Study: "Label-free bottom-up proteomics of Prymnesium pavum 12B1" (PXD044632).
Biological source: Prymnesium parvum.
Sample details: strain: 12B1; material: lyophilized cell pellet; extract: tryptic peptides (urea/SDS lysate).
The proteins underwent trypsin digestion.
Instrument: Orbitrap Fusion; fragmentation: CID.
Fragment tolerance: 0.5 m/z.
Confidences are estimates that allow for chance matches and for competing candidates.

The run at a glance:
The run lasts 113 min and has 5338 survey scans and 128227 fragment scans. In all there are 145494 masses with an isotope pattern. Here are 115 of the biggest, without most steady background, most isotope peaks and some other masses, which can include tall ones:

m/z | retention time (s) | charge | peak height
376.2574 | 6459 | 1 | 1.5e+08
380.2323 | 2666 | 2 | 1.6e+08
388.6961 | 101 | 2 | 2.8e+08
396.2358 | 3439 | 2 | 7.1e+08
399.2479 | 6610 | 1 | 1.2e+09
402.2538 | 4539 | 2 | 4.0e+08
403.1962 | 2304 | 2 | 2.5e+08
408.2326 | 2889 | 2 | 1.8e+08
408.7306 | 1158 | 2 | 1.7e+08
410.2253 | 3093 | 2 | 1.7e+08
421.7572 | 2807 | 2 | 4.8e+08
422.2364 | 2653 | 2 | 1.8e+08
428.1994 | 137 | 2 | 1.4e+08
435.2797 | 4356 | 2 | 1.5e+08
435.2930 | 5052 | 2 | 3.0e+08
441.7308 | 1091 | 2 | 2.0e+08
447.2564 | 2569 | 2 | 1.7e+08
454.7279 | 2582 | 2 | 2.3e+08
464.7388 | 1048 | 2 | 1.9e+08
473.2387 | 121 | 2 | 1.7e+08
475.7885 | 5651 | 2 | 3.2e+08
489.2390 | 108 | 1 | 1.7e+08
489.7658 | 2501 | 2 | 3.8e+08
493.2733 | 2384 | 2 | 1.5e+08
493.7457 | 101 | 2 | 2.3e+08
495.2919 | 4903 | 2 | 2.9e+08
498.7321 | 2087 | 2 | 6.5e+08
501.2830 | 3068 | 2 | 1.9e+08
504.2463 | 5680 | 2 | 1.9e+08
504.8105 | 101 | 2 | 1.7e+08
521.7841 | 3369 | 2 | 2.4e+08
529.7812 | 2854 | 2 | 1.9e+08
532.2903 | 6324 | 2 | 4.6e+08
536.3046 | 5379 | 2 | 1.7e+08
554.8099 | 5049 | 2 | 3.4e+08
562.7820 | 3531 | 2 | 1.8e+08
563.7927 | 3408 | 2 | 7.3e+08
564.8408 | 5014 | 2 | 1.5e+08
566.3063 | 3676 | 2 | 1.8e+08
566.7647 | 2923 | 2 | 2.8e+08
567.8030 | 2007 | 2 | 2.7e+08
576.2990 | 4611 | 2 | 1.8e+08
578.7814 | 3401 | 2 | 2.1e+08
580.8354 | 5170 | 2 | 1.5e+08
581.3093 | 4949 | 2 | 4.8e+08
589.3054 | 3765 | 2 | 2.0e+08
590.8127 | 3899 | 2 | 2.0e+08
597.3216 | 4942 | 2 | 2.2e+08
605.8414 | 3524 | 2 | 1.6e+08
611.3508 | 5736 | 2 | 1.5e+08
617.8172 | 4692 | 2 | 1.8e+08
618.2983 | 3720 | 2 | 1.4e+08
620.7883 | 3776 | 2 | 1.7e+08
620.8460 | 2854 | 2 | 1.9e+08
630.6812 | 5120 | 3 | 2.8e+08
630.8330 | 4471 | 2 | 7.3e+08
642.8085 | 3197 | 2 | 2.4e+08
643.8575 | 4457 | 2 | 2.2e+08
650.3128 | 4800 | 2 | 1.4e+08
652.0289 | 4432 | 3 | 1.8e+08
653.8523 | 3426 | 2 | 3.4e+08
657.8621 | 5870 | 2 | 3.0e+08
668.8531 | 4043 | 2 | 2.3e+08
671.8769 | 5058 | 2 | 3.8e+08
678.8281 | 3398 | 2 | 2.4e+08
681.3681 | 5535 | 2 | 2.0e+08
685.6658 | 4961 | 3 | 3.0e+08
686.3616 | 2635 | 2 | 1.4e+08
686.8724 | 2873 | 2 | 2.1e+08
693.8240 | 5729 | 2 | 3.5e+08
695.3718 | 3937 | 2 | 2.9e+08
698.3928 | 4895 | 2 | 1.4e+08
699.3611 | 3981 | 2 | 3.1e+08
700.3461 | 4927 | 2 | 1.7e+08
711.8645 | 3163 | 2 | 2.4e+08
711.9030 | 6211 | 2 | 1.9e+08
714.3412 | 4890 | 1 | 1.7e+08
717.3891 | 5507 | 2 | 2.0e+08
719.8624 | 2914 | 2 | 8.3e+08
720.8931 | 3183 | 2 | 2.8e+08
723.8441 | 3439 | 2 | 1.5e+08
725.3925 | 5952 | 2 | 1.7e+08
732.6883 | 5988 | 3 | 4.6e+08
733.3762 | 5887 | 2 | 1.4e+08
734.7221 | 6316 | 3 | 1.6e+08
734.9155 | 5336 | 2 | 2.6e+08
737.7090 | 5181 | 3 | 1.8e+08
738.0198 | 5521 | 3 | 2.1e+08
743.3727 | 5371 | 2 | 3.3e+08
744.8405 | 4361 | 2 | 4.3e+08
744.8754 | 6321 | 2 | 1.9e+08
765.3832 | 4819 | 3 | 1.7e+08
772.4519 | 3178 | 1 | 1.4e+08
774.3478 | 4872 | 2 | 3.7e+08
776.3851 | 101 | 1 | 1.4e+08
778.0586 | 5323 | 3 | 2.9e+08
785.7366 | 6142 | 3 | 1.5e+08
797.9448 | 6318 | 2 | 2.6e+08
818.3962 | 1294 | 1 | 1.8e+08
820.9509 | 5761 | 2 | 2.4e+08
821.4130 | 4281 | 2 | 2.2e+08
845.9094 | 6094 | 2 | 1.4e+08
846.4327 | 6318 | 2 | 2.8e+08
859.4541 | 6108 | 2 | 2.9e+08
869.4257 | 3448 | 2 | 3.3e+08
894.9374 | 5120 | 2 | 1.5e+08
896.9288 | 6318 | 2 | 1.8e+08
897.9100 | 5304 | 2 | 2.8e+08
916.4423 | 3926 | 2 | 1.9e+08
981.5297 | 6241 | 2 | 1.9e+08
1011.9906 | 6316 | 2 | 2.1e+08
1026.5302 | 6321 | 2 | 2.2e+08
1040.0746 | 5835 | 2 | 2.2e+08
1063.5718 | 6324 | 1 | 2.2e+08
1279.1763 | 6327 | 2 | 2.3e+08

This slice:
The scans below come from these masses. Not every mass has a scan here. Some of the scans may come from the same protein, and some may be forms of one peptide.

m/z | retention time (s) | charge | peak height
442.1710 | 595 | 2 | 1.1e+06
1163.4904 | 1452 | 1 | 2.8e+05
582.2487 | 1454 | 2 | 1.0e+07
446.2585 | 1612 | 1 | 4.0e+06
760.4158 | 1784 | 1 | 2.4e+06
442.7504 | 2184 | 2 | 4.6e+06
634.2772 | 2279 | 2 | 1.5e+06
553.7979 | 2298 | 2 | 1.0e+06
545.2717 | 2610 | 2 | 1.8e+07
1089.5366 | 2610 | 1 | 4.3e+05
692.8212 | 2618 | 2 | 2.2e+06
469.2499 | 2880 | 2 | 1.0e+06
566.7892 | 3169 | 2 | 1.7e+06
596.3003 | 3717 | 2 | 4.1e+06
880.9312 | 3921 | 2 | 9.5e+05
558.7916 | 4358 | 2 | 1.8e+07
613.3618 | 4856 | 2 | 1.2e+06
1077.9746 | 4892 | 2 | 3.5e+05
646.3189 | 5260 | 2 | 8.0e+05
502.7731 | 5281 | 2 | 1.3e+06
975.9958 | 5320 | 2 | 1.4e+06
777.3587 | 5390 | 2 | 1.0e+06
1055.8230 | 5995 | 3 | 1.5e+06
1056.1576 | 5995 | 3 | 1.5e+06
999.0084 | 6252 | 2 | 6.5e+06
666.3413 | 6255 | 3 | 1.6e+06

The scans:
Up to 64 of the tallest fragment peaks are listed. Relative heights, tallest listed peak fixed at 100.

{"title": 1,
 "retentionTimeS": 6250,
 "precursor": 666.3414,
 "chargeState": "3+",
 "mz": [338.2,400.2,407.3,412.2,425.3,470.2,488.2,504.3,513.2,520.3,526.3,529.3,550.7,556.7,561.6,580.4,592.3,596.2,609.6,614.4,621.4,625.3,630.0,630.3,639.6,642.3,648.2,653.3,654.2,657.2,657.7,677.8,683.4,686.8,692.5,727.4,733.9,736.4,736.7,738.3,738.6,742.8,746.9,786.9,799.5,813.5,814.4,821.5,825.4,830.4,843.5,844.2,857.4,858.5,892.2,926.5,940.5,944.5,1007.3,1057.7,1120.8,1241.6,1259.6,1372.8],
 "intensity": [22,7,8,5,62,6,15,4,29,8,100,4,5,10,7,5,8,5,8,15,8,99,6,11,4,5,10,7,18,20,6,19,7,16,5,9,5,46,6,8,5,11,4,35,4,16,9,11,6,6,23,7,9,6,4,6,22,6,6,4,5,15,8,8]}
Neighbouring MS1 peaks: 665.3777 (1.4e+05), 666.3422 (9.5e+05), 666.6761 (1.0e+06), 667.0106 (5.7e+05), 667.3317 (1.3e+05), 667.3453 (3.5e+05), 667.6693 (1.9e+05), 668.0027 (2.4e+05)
Top candidate: LTNALTGGESLDSLVTSYR
Match confidence: 0.99
Annotated peaks: 338.2 y2 | 400.2 b4 | 407.3 y3-H2O | 425.3 y3 | 513.2 b5 | 520.3 b11-H2O++ | 526.3 y4 | 529.3 b11++ | 614.4 b6 | 621.4 b13-H2O++ | 625.3 y5 | 630.3 b13++ | 653.3 b7-H2O | 677.8 b14-H2O++ | 683.4 y13-H2O++ | 686.8 b14++ | 692.5 y13++ | 727.4 b15-H2O++ | 733.9 y14-H2O++ | 736.4 b15++ | 742.8 y14++ | 786.9 b16++ | 799.5 y15++ | 821.5 b17-H2O++ | 825.4 y7 | 830.4 b17++ | 857.4 b9 | 858.5 b9 M+1 | 892.2 y17++ | 926.5 b10-H2O | 940.5 y8 | 944.5 b10 | 1057.7 b11 | 1241.6 b13-H2O | 1259.6 b13 | 1372.8 b14

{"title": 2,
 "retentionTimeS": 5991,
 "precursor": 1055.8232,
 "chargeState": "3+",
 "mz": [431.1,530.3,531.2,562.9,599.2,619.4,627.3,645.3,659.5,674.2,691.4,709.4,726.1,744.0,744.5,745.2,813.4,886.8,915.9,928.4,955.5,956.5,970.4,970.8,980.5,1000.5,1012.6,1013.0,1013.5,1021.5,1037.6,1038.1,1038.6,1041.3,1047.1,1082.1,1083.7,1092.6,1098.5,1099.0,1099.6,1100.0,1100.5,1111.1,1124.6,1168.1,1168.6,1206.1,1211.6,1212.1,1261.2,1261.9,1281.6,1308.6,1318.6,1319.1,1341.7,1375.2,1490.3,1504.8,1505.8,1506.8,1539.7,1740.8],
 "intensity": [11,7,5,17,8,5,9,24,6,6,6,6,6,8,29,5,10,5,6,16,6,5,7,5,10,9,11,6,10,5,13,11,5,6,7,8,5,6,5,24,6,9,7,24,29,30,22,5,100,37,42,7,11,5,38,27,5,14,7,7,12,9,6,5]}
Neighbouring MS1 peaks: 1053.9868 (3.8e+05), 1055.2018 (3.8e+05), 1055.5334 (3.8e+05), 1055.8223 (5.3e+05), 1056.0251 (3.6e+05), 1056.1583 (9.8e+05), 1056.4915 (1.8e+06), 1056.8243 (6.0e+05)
Top candidate: VSDDLDVSNFDGEFTSEAIPVGPDKDAPTK
Match confidence: 0.99
Annotated peaks: 530.3 b5 | 562.9 y11++ | 619.4 y12++ | 627.3 b6-H2O | 645.3 b6 | 659.5 y6 | 744.5 b7 | 813.4 y16++ or b8-H2O | 928.4 y9 or b9-NH3 | 1012.6 b19-H2O++ | 1021.5 b19++ | 1037.6 y20++ | 1092.6 b10 | 1111.1 y21++ | 1124.6 y11 | 1168.1 y22++ | 1211.6 y23++ | 1261.2 y24++ | 1308.6 y13 | 1318.6 y25++ or b25++ | 1375.2 y26++ | 1490.3 y28++

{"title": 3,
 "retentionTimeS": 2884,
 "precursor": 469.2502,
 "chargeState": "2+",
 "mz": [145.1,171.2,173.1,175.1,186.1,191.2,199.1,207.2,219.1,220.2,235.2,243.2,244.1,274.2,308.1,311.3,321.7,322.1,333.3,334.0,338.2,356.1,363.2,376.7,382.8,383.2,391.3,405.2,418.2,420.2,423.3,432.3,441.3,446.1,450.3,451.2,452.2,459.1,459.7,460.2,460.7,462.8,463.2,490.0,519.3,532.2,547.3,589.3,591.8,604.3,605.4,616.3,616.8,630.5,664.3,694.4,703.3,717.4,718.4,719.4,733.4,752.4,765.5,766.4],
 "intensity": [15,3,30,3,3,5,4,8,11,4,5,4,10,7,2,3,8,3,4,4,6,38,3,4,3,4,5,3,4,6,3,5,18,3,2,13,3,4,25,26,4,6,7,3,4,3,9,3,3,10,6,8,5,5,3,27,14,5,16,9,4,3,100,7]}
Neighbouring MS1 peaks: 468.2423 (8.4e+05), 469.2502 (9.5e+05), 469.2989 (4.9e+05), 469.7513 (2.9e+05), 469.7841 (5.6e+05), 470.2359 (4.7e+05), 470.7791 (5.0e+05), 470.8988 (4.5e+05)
Top candidate: TAAFDSVVK
Match confidence: 0.98
Annotated peaks: 145.1 a2 | 173.1 b2 | 244.1 b3 | 363.2 a4 | 391.3 b4 | 432.3 y4 | 460.2 prec-H2O++ | 547.3 y5 | 664.3 a7 | 694.4 y6 | 765.5 y7 | 766.4 y7 M+1

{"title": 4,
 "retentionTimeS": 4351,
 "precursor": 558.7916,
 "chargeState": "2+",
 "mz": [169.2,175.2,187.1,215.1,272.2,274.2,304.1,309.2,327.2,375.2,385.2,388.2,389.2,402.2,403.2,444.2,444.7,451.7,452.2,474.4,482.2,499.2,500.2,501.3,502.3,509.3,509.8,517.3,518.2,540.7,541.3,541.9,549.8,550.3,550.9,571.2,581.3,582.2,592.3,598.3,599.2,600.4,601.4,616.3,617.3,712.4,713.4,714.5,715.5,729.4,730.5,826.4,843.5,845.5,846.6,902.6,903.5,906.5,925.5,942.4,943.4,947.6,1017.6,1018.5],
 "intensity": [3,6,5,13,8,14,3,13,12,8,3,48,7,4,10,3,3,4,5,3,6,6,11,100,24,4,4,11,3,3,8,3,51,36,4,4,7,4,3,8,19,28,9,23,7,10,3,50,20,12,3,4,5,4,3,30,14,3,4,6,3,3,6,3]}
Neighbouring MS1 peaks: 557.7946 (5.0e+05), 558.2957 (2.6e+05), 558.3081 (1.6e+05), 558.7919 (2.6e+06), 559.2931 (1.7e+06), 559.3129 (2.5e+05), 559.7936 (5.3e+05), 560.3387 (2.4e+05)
Top candidate: VDGMNVLNVR
Match confidence: 0.99
Annotated peaks: 175.2 y1 | 187.1 a2 | 215.1 b2 | 272.2 b3 | 274.2 y2 | 375.2 a4 | 385.2 b4-H2O | 388.2 y3 | 389.2 y3 M+1 | 403.2 b4 | 499.2 b5-H2O | 500.2 b5-NH3 | 501.3 y4 | 502.3 y4 M+1 | 509.3 y9++ | 517.3 b5 | 518.2 b5 M+1 | 549.8 prec-H2O++ | 598.3 b6-H2O | 599.2 b6-NH3 | 600.4 y5 | 601.4 y5 M+1 | 616.3 b6 | 617.3 b6 M+1 | 712.4 b7-NH3 | 713.4 b7-NH3 M+1 | 714.5 y6 | 715.5 y6 M+1 | 729.4 b7 | 730.5 b7 M+1 | 826.4 b8-NH3 | 843.5 b8 | 845.5 y7 | 846.6 y7 M+1 | 902.6 y8 | 903.5 y8 M+1 | 925.5 b9-NH3 | 942.4 b9 | 943.4 b9 M+1 | 1017.6 y9 | 1018.5 y9 M+1

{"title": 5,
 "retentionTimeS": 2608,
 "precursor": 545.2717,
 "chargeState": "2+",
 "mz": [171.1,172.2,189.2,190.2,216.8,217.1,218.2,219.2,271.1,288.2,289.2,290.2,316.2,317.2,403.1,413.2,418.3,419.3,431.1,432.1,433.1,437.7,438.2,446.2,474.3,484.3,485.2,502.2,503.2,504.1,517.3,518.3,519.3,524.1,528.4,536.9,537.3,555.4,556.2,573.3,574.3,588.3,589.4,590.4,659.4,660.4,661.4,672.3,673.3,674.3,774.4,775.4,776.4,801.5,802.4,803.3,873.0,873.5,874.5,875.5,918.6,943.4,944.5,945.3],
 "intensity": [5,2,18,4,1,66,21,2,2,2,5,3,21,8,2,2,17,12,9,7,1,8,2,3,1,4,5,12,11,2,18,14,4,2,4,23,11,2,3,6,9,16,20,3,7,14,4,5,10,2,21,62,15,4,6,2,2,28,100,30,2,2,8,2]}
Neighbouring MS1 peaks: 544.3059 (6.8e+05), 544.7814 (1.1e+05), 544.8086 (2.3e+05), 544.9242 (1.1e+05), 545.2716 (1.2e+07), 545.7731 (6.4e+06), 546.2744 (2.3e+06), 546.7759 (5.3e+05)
Top candidate: SEVDAAVEAAK
Match confidence: 0.99
Annotated peaks: 189.2 a2 | 217.1 b2 | 218.2 y2 | 288.2 a3 | 289.2 y3 | 316.2 b3 | 413.2 b4-H2O | 418.3 y4 | 431.1 b4 | 484.3 b5-H2O | 485.2 b5-NH3 | 502.2 b5 | 517.3 y5 | 556.2 b6-NH3 | 573.3 b6 | 588.3 y6 | 659.4 y7 | 672.3 b7 | 774.4 y8 | 801.5 b8 | 873.5 y9

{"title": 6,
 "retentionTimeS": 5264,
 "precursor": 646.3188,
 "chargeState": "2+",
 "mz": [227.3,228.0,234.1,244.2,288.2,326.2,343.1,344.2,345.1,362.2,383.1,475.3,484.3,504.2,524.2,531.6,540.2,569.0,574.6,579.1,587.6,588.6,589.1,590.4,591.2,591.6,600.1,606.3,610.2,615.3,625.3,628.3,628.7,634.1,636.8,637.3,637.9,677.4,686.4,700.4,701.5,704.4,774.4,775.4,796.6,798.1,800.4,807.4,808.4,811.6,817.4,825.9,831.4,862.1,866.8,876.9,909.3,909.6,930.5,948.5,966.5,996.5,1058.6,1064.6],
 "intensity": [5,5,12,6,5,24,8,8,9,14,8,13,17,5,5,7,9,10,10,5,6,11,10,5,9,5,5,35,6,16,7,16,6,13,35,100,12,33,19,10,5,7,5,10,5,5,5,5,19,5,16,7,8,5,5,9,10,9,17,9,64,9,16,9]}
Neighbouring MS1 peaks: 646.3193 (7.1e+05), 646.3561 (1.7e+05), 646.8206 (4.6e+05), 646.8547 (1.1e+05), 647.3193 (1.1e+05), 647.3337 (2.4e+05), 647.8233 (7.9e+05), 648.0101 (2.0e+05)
Top candidate: DPLGTMAMLQSK
Match confidence: 0.99
Annotated peaks: 234.1 y2 | 326.2 b3 | 344.2 y3-H2O | 362.2 y3 | 383.1 b4 | 475.3 y4 | 484.3 b5 | 540.2 y10++ | 589.1 y11++ | 606.3 y5 | 615.3 b6 | 637.3 prec-H2O++ | 677.4 y6 | 686.4 b7 | 808.4 y7 | 817.4 b8 | 909.3 y8 | 930.5 b9 | 948.5 y9-H2O | 966.5 y9 | 1058.6 b10

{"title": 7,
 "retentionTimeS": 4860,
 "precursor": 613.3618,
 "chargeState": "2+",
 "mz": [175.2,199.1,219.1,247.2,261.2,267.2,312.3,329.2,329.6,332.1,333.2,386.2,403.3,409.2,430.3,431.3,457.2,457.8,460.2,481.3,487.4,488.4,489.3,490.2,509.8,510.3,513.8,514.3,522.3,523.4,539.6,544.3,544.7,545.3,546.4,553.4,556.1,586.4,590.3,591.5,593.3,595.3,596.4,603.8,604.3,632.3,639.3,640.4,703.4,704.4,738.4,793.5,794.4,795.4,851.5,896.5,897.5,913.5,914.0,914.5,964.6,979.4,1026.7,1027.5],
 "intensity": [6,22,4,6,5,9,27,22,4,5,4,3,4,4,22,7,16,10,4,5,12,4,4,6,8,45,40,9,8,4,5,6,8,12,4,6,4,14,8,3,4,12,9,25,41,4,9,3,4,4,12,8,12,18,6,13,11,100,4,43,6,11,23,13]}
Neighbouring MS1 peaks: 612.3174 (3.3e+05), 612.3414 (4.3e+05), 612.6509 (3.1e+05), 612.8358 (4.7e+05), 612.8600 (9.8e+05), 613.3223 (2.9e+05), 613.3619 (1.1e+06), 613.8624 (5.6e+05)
Top candidate: VVLPIAEEVGAK with an M+1 precursor
Match confidence: 0.99
Annotated peaks: 199.1 b2 | 312.3 b3 | 409.2 b4 | 457.2 y9++ | 513.8 y10++ | 522.3 b5 | 593.3 b6 | 604.3 prec-H2O++ | 632.3 y6 | 703.4 y7 | 704.4 b7-H2O | 851.5 b8 | 896.5 y9-NH3 | 913.5 y9 | 1026.7 y10 | 1027.5 y10 M+1

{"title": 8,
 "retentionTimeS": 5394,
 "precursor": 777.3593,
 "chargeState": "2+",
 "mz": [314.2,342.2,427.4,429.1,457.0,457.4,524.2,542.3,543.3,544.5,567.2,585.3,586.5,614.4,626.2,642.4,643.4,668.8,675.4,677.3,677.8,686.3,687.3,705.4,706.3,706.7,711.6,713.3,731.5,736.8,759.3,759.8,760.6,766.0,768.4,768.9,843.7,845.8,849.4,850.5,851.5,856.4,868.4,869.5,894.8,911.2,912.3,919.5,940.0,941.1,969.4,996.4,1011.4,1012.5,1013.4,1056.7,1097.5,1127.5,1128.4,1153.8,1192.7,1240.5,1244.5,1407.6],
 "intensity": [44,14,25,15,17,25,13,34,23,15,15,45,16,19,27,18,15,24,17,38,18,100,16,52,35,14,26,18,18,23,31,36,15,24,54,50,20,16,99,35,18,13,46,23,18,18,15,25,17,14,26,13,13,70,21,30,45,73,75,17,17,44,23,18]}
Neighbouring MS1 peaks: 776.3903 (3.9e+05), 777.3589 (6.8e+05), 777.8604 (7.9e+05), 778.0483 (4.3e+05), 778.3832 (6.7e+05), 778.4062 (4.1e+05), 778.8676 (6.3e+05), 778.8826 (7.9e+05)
Top candidate: AELLDYYTQM[Oxidation]YK
Match confidence: 0.99
Annotated peaks: 314.2 b3 | 427.4 b4 | 524.2 b5-H2O | 542.3 b5 | 585.3 y4 | 677.3 y10++ | 686.3 y5 | 687.3 y5 M+1 | 705.4 b6 | 768.4 prec-H2O++ | 849.4 y6 | 850.5 y6 M+1 | 868.4 b7 | 869.5 b7 M+1 | 969.4 b8 | 1012.5 y7 | 1013.4 y7 M+1 | 1097.5 b9 | 1127.5 y8 | 1240.5 y9 | 1244.5 b10 | 1407.6 b11

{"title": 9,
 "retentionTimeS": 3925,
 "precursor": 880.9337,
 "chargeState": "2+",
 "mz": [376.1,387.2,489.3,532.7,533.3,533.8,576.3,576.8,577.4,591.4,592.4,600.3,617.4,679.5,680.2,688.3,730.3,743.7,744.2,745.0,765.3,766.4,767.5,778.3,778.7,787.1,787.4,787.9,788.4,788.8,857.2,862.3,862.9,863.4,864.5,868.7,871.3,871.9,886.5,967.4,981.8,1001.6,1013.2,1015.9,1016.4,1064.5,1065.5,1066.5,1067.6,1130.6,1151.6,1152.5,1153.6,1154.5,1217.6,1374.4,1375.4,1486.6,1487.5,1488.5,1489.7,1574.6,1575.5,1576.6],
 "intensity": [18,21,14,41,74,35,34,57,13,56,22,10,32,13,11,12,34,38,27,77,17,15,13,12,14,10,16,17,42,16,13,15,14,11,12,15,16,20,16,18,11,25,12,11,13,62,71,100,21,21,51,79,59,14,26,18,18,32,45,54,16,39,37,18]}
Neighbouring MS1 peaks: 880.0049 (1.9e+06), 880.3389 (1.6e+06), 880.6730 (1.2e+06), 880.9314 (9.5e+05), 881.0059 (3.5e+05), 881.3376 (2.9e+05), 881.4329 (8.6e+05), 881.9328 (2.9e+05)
Top candidate: EQASQSEDGVLQLTQK
Match confidence: 0.90
Annotated peaks: 376.1 y3 | 489.3 y4 | 600.3 y5-NH3 or y11-H2O++ | 617.4 y5 | 730.3 y6 | 857.2 b8-H2O | 871.9 prec-H2O++ | 886.5 y8 | 1001.6 y9 | 1130.6 y10 | 1217.6 y11 | 1486.6 b14

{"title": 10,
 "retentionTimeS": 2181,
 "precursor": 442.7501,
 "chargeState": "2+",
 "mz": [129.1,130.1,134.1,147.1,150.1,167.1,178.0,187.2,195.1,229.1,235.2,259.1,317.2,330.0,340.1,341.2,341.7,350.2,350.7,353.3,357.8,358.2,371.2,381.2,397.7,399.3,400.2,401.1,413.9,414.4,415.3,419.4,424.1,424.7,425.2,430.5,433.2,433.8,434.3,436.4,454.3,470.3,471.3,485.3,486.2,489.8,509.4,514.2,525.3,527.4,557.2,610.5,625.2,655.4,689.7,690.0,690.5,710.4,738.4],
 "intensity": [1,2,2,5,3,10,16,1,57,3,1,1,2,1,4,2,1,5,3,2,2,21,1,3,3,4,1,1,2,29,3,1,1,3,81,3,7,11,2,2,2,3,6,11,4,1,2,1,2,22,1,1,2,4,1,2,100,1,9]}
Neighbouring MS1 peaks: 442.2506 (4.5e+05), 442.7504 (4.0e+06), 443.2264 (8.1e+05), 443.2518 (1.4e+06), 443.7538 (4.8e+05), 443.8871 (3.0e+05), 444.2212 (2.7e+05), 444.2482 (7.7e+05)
Top candidate: GHYIPGIK
Match confidence: 0.99
Annotated peaks: 147.1 y1 | 167.1 a2 | 178.0 b2-NH3 | 195.1 b2 | 340.1 b3-H2O | 358.2 b3 | 414.4 y4 or y7++ | 433.8 prec-H2O++ | 471.3 b4 | 527.4 y5 | 625.2 b6 | 690.5 y6 | 738.4 b7

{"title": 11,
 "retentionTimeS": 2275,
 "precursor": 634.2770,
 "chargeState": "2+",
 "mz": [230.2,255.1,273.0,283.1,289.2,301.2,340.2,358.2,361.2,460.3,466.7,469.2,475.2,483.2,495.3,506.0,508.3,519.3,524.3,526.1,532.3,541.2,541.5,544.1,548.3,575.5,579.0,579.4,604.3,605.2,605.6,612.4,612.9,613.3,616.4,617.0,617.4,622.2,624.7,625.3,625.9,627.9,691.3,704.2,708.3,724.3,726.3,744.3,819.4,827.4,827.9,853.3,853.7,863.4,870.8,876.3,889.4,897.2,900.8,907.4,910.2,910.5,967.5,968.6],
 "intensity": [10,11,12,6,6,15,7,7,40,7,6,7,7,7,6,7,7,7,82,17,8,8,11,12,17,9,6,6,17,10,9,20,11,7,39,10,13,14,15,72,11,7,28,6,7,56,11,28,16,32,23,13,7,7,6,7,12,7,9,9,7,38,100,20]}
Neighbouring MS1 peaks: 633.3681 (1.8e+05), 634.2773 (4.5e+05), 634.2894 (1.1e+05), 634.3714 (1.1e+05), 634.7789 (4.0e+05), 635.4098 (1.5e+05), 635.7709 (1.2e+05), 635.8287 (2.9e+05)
Top candidate: GDGAGGESIYGER
Match confidence: 0.99
Annotated peaks: 230.2 b3 | 273.0 a4 | 283.1 b4-H2O | 301.2 b4 | 340.2 b5-H2O | 358.2 b5 | 361.2 y3 | 524.3 y4 | 526.1 b7-H2O | 544.1 b7 | 548.3 y11++ | 625.3 prec-H2O++ | 724.3 y6 | 726.3 b9-H2O | 744.3 b9 | 853.3 y7 | 889.4 b10-H2O | 907.4 b10 | 910.5 y8 | 967.5 y9 | 968.6 y9 M+1

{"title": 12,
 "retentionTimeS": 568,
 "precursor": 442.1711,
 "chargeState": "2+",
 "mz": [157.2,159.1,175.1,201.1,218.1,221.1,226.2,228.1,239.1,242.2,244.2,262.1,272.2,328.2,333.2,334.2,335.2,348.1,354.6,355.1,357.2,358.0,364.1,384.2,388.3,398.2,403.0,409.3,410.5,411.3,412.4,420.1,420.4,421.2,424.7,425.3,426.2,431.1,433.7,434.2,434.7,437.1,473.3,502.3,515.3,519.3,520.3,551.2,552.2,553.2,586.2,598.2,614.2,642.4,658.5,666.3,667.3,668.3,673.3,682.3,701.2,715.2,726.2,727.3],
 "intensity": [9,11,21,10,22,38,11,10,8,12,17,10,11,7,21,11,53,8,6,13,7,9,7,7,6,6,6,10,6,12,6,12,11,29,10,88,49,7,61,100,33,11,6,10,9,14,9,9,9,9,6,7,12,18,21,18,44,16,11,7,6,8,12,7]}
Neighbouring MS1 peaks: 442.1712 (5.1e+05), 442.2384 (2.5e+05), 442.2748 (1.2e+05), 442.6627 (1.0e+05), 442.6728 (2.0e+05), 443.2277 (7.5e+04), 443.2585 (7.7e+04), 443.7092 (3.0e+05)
Top candidate: GC[Carbamidomethyl]DMSASR
Match confidence: 0.90
Annotated peaks: 157.2 y1-H2O | 175.1 y1 | 218.1 b2 | 244.2 y2-H2O | 262.1 y2 | 333.2 y3 or b3 | 420.1 y4 | 551.2 y5 or b5 | 666.3 y6

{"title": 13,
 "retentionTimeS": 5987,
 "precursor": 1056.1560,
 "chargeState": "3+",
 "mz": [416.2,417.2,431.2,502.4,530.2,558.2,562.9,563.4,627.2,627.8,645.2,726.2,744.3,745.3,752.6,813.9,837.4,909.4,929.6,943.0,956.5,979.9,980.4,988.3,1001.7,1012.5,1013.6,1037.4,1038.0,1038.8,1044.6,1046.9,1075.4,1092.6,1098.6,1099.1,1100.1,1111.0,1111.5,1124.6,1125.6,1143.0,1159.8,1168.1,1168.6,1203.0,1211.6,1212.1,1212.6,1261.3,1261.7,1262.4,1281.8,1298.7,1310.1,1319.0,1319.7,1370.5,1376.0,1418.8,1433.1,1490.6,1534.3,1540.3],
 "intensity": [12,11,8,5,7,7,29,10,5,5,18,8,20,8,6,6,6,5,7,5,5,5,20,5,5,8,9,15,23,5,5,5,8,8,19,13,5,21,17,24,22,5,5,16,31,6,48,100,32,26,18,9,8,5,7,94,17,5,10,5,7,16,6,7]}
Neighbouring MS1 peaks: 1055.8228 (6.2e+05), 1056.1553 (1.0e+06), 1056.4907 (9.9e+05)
Top candidate: unknown

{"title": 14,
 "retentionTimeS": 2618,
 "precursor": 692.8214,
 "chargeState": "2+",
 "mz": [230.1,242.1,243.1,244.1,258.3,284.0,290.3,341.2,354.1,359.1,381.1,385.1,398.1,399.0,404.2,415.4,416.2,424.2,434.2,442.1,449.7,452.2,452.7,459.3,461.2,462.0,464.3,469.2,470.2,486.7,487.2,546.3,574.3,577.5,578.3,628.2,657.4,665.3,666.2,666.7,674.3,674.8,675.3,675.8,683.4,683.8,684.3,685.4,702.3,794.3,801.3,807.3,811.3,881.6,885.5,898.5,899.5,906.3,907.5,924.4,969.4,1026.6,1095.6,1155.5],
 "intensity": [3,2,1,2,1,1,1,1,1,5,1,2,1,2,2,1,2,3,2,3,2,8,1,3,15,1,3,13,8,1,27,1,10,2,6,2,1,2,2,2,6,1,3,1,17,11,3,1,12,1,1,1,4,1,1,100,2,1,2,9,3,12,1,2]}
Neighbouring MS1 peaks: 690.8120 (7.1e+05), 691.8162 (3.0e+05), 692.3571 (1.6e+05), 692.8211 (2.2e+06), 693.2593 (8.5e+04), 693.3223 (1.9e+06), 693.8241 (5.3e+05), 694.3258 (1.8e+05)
Top candidate: NDEGAPVQLGNDR
Match confidence: 0.99
Annotated peaks: 230.1 b2 | 359.1 b3 | 399.0 b4-NH3 | 416.2 b4 | 459.3 a5 | 461.2 y4 | 469.2 b5-H2O | 487.2 b5 | 574.3 y5 | 578.3 y11++ | 683.4 b7 | 683.8 prec-H2O++ | 702.3 y6 | 811.3 b8 | 898.5 y8 | 899.5 y8 M+1 | 907.5 b9-NH3 | 924.4 b9 | 969.4 y9 | 1026.6 y10

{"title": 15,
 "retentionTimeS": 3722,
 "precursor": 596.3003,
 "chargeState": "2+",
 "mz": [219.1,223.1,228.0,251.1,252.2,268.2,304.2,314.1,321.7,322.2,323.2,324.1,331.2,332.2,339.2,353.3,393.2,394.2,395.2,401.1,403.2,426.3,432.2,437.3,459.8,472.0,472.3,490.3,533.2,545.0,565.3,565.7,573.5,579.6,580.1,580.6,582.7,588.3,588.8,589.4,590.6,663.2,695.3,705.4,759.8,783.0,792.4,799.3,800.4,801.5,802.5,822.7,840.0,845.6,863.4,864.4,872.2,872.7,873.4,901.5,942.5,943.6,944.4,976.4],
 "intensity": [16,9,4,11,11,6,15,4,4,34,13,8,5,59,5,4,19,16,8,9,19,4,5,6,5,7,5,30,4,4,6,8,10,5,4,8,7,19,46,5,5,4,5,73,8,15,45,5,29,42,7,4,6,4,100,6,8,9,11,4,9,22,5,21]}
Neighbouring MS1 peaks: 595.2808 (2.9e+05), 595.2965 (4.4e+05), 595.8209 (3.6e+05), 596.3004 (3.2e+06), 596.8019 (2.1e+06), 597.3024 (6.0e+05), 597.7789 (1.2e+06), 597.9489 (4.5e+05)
Top candidate: unassigned

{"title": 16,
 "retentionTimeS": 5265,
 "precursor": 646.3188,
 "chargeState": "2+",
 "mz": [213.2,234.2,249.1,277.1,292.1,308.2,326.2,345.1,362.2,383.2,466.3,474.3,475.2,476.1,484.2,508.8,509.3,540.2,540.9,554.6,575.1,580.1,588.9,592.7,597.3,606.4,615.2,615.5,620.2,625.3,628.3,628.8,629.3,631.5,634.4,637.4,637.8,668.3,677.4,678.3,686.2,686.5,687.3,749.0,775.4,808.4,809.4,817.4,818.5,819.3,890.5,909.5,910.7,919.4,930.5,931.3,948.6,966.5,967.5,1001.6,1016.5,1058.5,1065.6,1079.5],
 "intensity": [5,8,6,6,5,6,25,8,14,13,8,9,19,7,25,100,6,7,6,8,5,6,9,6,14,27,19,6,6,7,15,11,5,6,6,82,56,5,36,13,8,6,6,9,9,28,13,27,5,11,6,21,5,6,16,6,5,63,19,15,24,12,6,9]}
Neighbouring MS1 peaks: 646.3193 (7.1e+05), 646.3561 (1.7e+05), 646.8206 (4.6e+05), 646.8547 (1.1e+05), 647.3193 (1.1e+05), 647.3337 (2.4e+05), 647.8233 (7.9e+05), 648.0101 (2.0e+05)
The same precursor as scan 6 and at about the same time. Recurring here: that scan's y3, y4, y5, y6, y7, y8, y9 and y11++.
Top candidate: DPLGTMAMLQSK
Match confidence: 0.99
Annotated peaks: 213.2 b2 | 234.2 y2 | 308.2 b3-H2O | 326.2 b3 | 345.1 y3-NH3 | 362.2 y3 | 383.2 b4 | 466.3 b5-H2O | 475.2 y4 | 476.1 y4 M+1 | 484.2 b5 | 588.9 y11++ | 597.3 b6-H2O | 606.4 y5 | 615.2 b6 | 637.4 prec-H2O++ | 668.3 b7-H2O | 677.4 y6 | 678.3 y6 M+1 | 686.2 b7 | 808.4 y7 | 809.4 y7 M+1 | 817.4 b8 | 818.5 b8 M+1 | 909.5 y8 | 930.5 b9 | 966.5 y9 | 967.5 y9 M+1 | 1058.5 b10 | 1079.5 y10

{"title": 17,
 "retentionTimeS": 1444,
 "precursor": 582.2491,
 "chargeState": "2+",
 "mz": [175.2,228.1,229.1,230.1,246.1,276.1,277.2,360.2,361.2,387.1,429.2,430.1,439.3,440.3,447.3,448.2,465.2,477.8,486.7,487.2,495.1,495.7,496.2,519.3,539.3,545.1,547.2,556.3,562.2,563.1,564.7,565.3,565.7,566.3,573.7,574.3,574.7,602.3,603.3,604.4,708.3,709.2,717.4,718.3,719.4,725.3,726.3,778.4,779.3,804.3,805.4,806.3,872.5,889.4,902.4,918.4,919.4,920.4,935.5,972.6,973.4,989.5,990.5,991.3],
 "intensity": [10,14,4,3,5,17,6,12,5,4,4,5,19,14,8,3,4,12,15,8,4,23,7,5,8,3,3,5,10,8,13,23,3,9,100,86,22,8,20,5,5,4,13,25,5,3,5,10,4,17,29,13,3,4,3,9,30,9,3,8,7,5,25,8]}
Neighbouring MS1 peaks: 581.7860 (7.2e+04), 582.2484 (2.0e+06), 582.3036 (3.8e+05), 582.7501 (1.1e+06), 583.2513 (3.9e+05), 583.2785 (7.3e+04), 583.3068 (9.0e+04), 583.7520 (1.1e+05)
Top candidate: SSANSDYYTR
Match confidence: 0.99
Annotated peaks: 175.2 y1 or b2 | 228.1 b3-H2O | 246.1 b3 | 276.1 y2 | 360.2 b4 | 429.2 b5-H2O | 430.1 b5-NH3 | 439.3 y3 | 447.3 b5 | 448.2 b5 M+1 | 562.2 b6 | 602.3 y4 | 708.3 b7-NH3 | 717.4 y5 | 725.3 b7 | 804.3 y6 | 918.4 y7

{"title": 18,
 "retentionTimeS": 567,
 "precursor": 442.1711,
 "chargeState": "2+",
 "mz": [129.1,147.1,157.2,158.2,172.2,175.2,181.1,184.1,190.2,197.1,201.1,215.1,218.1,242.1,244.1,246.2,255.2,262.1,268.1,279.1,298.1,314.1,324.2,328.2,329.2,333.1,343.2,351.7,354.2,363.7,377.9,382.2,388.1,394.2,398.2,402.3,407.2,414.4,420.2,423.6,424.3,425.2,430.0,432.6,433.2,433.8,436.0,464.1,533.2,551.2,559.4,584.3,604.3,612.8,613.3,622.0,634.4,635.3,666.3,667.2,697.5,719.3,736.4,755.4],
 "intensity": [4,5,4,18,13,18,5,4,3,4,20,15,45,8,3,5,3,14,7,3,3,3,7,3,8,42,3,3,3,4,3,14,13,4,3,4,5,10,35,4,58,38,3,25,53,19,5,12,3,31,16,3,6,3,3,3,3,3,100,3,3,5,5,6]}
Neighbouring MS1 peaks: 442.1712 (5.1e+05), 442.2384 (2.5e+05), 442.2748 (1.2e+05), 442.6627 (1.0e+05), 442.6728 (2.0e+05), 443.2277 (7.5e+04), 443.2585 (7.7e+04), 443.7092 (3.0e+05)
Same precursor as scan 12 and at about the same time. Recurring here: that scan's b2, y1, y2, y4 and y6.
Top candidate: GC[Carbamidomethyl]DMSASR
Match confidence: 0.99
Annotated peaks: 157.2 y1-H2O | 158.2 y1-NH3 | 175.2 y1 | 190.2 a2 | 201.1 b2-NH3 | 218.1 b2 | 244.1 y2-H2O | 262.1 y2 | 333.1 b3 | 402.3 y4-H2O | 420.2 y4 | 433.2 prec-H2O++ | 464.1 b4 | 551.2 y5 | 666.3 y6 | 667.2 y6 M+1

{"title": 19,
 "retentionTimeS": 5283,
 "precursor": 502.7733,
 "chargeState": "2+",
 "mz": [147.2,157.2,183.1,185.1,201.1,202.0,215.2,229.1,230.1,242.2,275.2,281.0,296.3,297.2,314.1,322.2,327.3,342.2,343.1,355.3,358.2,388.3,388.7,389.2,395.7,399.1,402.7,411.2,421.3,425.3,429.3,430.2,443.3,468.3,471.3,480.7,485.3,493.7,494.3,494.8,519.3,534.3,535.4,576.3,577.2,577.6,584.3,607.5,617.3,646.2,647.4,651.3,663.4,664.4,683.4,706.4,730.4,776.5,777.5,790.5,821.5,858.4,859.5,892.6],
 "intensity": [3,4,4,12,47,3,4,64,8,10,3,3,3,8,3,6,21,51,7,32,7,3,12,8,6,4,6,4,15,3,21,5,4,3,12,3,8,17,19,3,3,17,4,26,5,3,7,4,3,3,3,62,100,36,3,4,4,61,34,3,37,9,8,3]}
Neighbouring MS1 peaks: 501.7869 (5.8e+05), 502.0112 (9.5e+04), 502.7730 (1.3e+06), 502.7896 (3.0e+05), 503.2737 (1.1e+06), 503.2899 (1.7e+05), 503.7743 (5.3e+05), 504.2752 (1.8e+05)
Top candidate: DLISGMLQK
Match confidence: 0.99
Annotated peaks: 147.2 y1 | 201.1 a2 | 229.1 b2 | 275.2 y2 | 342.2 b3 | 388.3 y3 | 388.7 y7++ | 411.2 b4-H2O | 429.3 b4 | 430.2 b4 M+1 | 468.3 b5-H2O | 493.7 prec-H2O++ | 519.3 y4 | 576.3 y5 | 577.2 y5 M+1 | 617.3 b6 | 663.4 y6 | 664.4 y6 M+1 | 730.4 b7 | 776.5 y7 | 777.5 y7 M+1 | 858.4 b8

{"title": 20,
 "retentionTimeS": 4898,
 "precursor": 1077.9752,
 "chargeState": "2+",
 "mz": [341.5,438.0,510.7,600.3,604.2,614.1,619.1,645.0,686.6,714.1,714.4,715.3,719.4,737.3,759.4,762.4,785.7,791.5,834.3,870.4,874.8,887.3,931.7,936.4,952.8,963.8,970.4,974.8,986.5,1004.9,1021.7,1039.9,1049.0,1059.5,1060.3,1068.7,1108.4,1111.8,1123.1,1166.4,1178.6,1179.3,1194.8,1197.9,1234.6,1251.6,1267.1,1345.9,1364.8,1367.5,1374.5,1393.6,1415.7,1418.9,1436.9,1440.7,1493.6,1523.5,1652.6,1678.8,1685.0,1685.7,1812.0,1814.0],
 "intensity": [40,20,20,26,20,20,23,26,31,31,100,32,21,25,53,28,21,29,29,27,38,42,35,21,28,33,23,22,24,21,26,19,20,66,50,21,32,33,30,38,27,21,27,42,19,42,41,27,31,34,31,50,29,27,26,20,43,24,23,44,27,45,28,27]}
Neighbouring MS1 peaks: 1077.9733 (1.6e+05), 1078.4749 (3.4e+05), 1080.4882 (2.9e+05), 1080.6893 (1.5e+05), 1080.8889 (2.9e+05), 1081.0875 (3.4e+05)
Top candidate: NQAYANELTEQMQMQEAR
Match confidence: 0.90
Annotated peaks: 762.4 y6 | 791.5 b7 | 1234.6 y10-NH3 or a11 | 1251.6 y10 | 1364.8 y11 | 1393.6 b12 | 1493.6 y12 | 1652.6 b14 | 1678.8 y14

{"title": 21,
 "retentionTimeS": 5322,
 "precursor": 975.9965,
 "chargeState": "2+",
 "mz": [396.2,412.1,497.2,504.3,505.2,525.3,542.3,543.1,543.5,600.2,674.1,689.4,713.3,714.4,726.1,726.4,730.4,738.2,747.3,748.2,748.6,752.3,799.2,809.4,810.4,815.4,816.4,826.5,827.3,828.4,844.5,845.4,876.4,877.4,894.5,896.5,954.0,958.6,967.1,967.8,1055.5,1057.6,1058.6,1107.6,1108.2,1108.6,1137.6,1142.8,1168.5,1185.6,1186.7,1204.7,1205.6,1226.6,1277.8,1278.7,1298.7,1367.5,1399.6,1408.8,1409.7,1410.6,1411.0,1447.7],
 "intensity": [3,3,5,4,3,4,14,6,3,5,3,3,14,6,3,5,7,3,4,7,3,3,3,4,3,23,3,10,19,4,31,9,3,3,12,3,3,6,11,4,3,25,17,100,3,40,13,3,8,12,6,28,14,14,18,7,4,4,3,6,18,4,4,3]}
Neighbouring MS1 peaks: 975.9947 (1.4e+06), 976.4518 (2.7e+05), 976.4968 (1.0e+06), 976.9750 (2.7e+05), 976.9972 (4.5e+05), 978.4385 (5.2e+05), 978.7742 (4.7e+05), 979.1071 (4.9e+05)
Top candidate: EANDIMGLPNSGPLPAQVK
Match confidence: 0.90
Annotated peaks: 412.1 b4-H2O | 542.3 y5 | 543.1 y5 M+1 | 713.3 b7-H2O | 809.4 y8 | 810.4 y8 M+1 | 826.5 b8-H2O | 827.3 b8-NH3 | 828.4 b8-NH3 M+1 | 844.5 b8 | 845.4 b8 M+1 | 896.5 y9 | 967.1 prec-H2O++ | 1055.5 b10 | 1107.6 y11 | 1277.8 y13 | 1408.8 y14 | 1409.7 b14 | 1410.6 b14 M+1

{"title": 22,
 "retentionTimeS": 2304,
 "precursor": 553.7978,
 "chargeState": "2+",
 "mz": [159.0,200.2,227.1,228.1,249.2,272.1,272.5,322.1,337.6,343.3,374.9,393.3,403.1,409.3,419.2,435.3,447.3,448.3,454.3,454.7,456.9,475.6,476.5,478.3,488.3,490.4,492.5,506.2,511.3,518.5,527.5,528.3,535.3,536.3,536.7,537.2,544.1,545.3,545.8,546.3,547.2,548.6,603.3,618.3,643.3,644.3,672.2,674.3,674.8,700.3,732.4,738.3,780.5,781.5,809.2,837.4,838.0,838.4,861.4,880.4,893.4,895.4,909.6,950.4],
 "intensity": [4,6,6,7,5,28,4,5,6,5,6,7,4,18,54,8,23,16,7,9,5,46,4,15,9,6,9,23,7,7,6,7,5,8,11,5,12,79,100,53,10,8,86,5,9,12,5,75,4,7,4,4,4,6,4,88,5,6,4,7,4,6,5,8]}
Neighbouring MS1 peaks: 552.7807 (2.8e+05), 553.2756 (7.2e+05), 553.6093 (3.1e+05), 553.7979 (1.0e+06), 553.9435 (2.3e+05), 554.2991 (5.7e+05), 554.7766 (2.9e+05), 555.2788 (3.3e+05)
Top candidate: QVVYAVANSR
Match confidence: 0.98
Annotated peaks: 200.2 a2 | 228.1 b2 | 447.3 y4 | 490.4 b4 | 528.3 y5-H2O | 546.3 y5 | 547.2 y5 M+1 | 643.3 b6-NH3 | 780.5 y7

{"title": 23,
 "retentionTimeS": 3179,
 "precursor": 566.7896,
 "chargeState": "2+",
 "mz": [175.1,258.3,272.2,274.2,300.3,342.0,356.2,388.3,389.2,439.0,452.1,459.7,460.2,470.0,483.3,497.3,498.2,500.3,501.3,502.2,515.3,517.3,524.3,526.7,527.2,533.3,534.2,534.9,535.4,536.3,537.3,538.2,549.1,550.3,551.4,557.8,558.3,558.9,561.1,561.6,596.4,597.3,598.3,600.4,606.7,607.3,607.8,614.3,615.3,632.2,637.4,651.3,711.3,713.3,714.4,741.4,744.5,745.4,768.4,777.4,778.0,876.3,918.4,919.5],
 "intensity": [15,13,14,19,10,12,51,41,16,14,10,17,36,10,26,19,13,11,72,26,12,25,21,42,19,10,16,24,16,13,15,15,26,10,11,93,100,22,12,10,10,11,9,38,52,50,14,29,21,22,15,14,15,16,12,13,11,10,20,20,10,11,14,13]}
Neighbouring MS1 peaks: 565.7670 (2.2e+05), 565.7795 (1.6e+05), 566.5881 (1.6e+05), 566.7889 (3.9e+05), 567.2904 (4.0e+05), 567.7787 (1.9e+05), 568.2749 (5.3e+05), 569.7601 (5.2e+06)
Relative to scan 4, the neutral mass is about 16.00 Da heavier. The peaks in common include that scan's b3, y1, y2, y3, y4, y5 and y6. Shifted by that mass, divided by the ion's charge: that scan's b5 to 533.3, b6 to 632.2, y9++ to 517.3.
Top candidate: VDGM[Oxidation]NVLNVR
Match confidence: 0.99
Annotated peaks: 175.1 y1 | 272.2 b3 | 274.2 y2 | 388.3 y3 | 460.2 y8++ | 501.3 y4 | 502.2 y4 M+1 | 517.3 y9++ | 533.3 b5 | 557.8 prec-H2O++ | 600.4 y5 | 614.3 b6-H2O | 632.2 b6 | 714.4 y6

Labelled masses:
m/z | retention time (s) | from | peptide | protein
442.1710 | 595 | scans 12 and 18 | GC[Carbamidomethyl]DMSASR | pyruvate dehydrogenase (acetyl-transferring) (A0AB34JG81)
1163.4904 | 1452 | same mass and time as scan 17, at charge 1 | SSANSDYYTR | pyruvate dehydrogenase (acetyl-transferring) (A0AB34JG81)
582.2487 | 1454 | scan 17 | SSANSDYYTR | pyruvate dehydrogenase (acetyl-transferring) (A0AB34JG81)
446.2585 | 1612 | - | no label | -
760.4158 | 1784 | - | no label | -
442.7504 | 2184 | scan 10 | GHYIPGIK | pyruvate dehydrogenase (acetyl-transferring) (A0AB34JG81)
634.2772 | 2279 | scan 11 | GDGAGGESIYGER | peptidylprolyl isomerase (A0AB34J878)
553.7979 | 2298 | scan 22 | QVVYAVANSR | peptidylprolyl isomerase (A0AB34J878)
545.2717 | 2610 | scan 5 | SEVDAAVEAAK | pyruvate dehydrogenase (acetyl-transferring) (A0AB34JG81)
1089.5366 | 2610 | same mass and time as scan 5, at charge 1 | SEVDAAVEAAK | pyruvate dehydrogenase (acetyl-transferring) (A0AB34JG81)
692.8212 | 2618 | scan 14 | NDEGAPVQLGNDR | TIR domain-containing protein (A0AB34IEX8)
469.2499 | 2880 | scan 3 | TAAFDSVVK | non-specific serine/threonine protein kinase (A0AB34IN07)
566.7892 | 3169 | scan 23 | VDGM[Oxidation]NVLNVR | pyruvate dehydrogenase (acetyl-transferring) (A0AB34JG81)
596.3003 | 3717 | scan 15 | no label | -
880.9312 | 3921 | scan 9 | EQASQSEDGVLQLTQK | TIR domain-containing protein (A0AB34IEX8)
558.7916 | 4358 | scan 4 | VDGMNVLNVR | pyruvate dehydrogenase (acetyl-transferring) (A0AB34JG81)
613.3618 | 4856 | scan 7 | VVLPIAEEVGAK with an M+1 precursor | peptidylprolyl isomerase (A0AB34J878)
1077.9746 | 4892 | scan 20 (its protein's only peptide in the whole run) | NQAYANELTEQMQMQEAR | Meiosis-specific nuclear structural protein 1 (A0AB34IBA8) (rests on one peptide)
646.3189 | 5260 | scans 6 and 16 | DPLGTMAMLQSK | TIR domain-containing protein (A0AB34IEX8)
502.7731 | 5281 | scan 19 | DLISGMLQK | non-specific serine/threonine protein kinase (A0AB34IN07)
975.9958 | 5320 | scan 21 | EANDIMGLPNSGPLPAQVK | TIR domain-containing protein (A0AB34IEX8)
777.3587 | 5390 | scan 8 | AELLDYYTQM[Oxidation]YK | pyruvate dehydrogenase (acetyl-transferring) (A0AB34JG81)
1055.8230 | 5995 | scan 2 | VSDDLDVSNFDGEFTSEAIPVGPDKDAPTK | non-specific serine/threonine protein kinase (A0AB34IN07)
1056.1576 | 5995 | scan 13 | no label | -
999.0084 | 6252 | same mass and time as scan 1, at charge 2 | LTNALTGGESLDSLVTSYR | pyruvate dehydrogenase (acetyl-transferring) (A0AB34JG81)
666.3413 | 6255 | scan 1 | LTNALTGGESLDSLVTSYR | pyruvate dehydrogenase (acetyl-transferring) (A0AB34JG81)

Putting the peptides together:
- Scans 1, 4, 5, 8, 10, 12, 17, 18 and 23: 7 peptides of pyruvate dehydrogenase (acetyl-transferring) (AB1Y20_023430, A0AB34JG81). These scans cover residues 60-71, 119-137, 256-283, 363-373 and 399-406 of its 413 residues.
- Scans 2, 3 and 19: 3 peptides of non-specific serine/threonine protein kinase (AB1Y20_013329, A0AB34IN07). These scans cover residues 99-107, 431-439 and 482-511 of its 526 residues.
- Scans 6, 9, 14, 16 and 21: 4 peptides of TIR domain-containing protein (AB1Y20_014418, A0AB34IEX8). These scans cover residues 10-22, 133-144, 338-353 and 372-390 of its 398 residues.
- Scans 7, 11 and 22: 3 peptides of peptidylprolyl isomerase (AB1Y20_002323, A0AB34J878). These scans cover residues 73-94 and 235-247 of its 330 residues.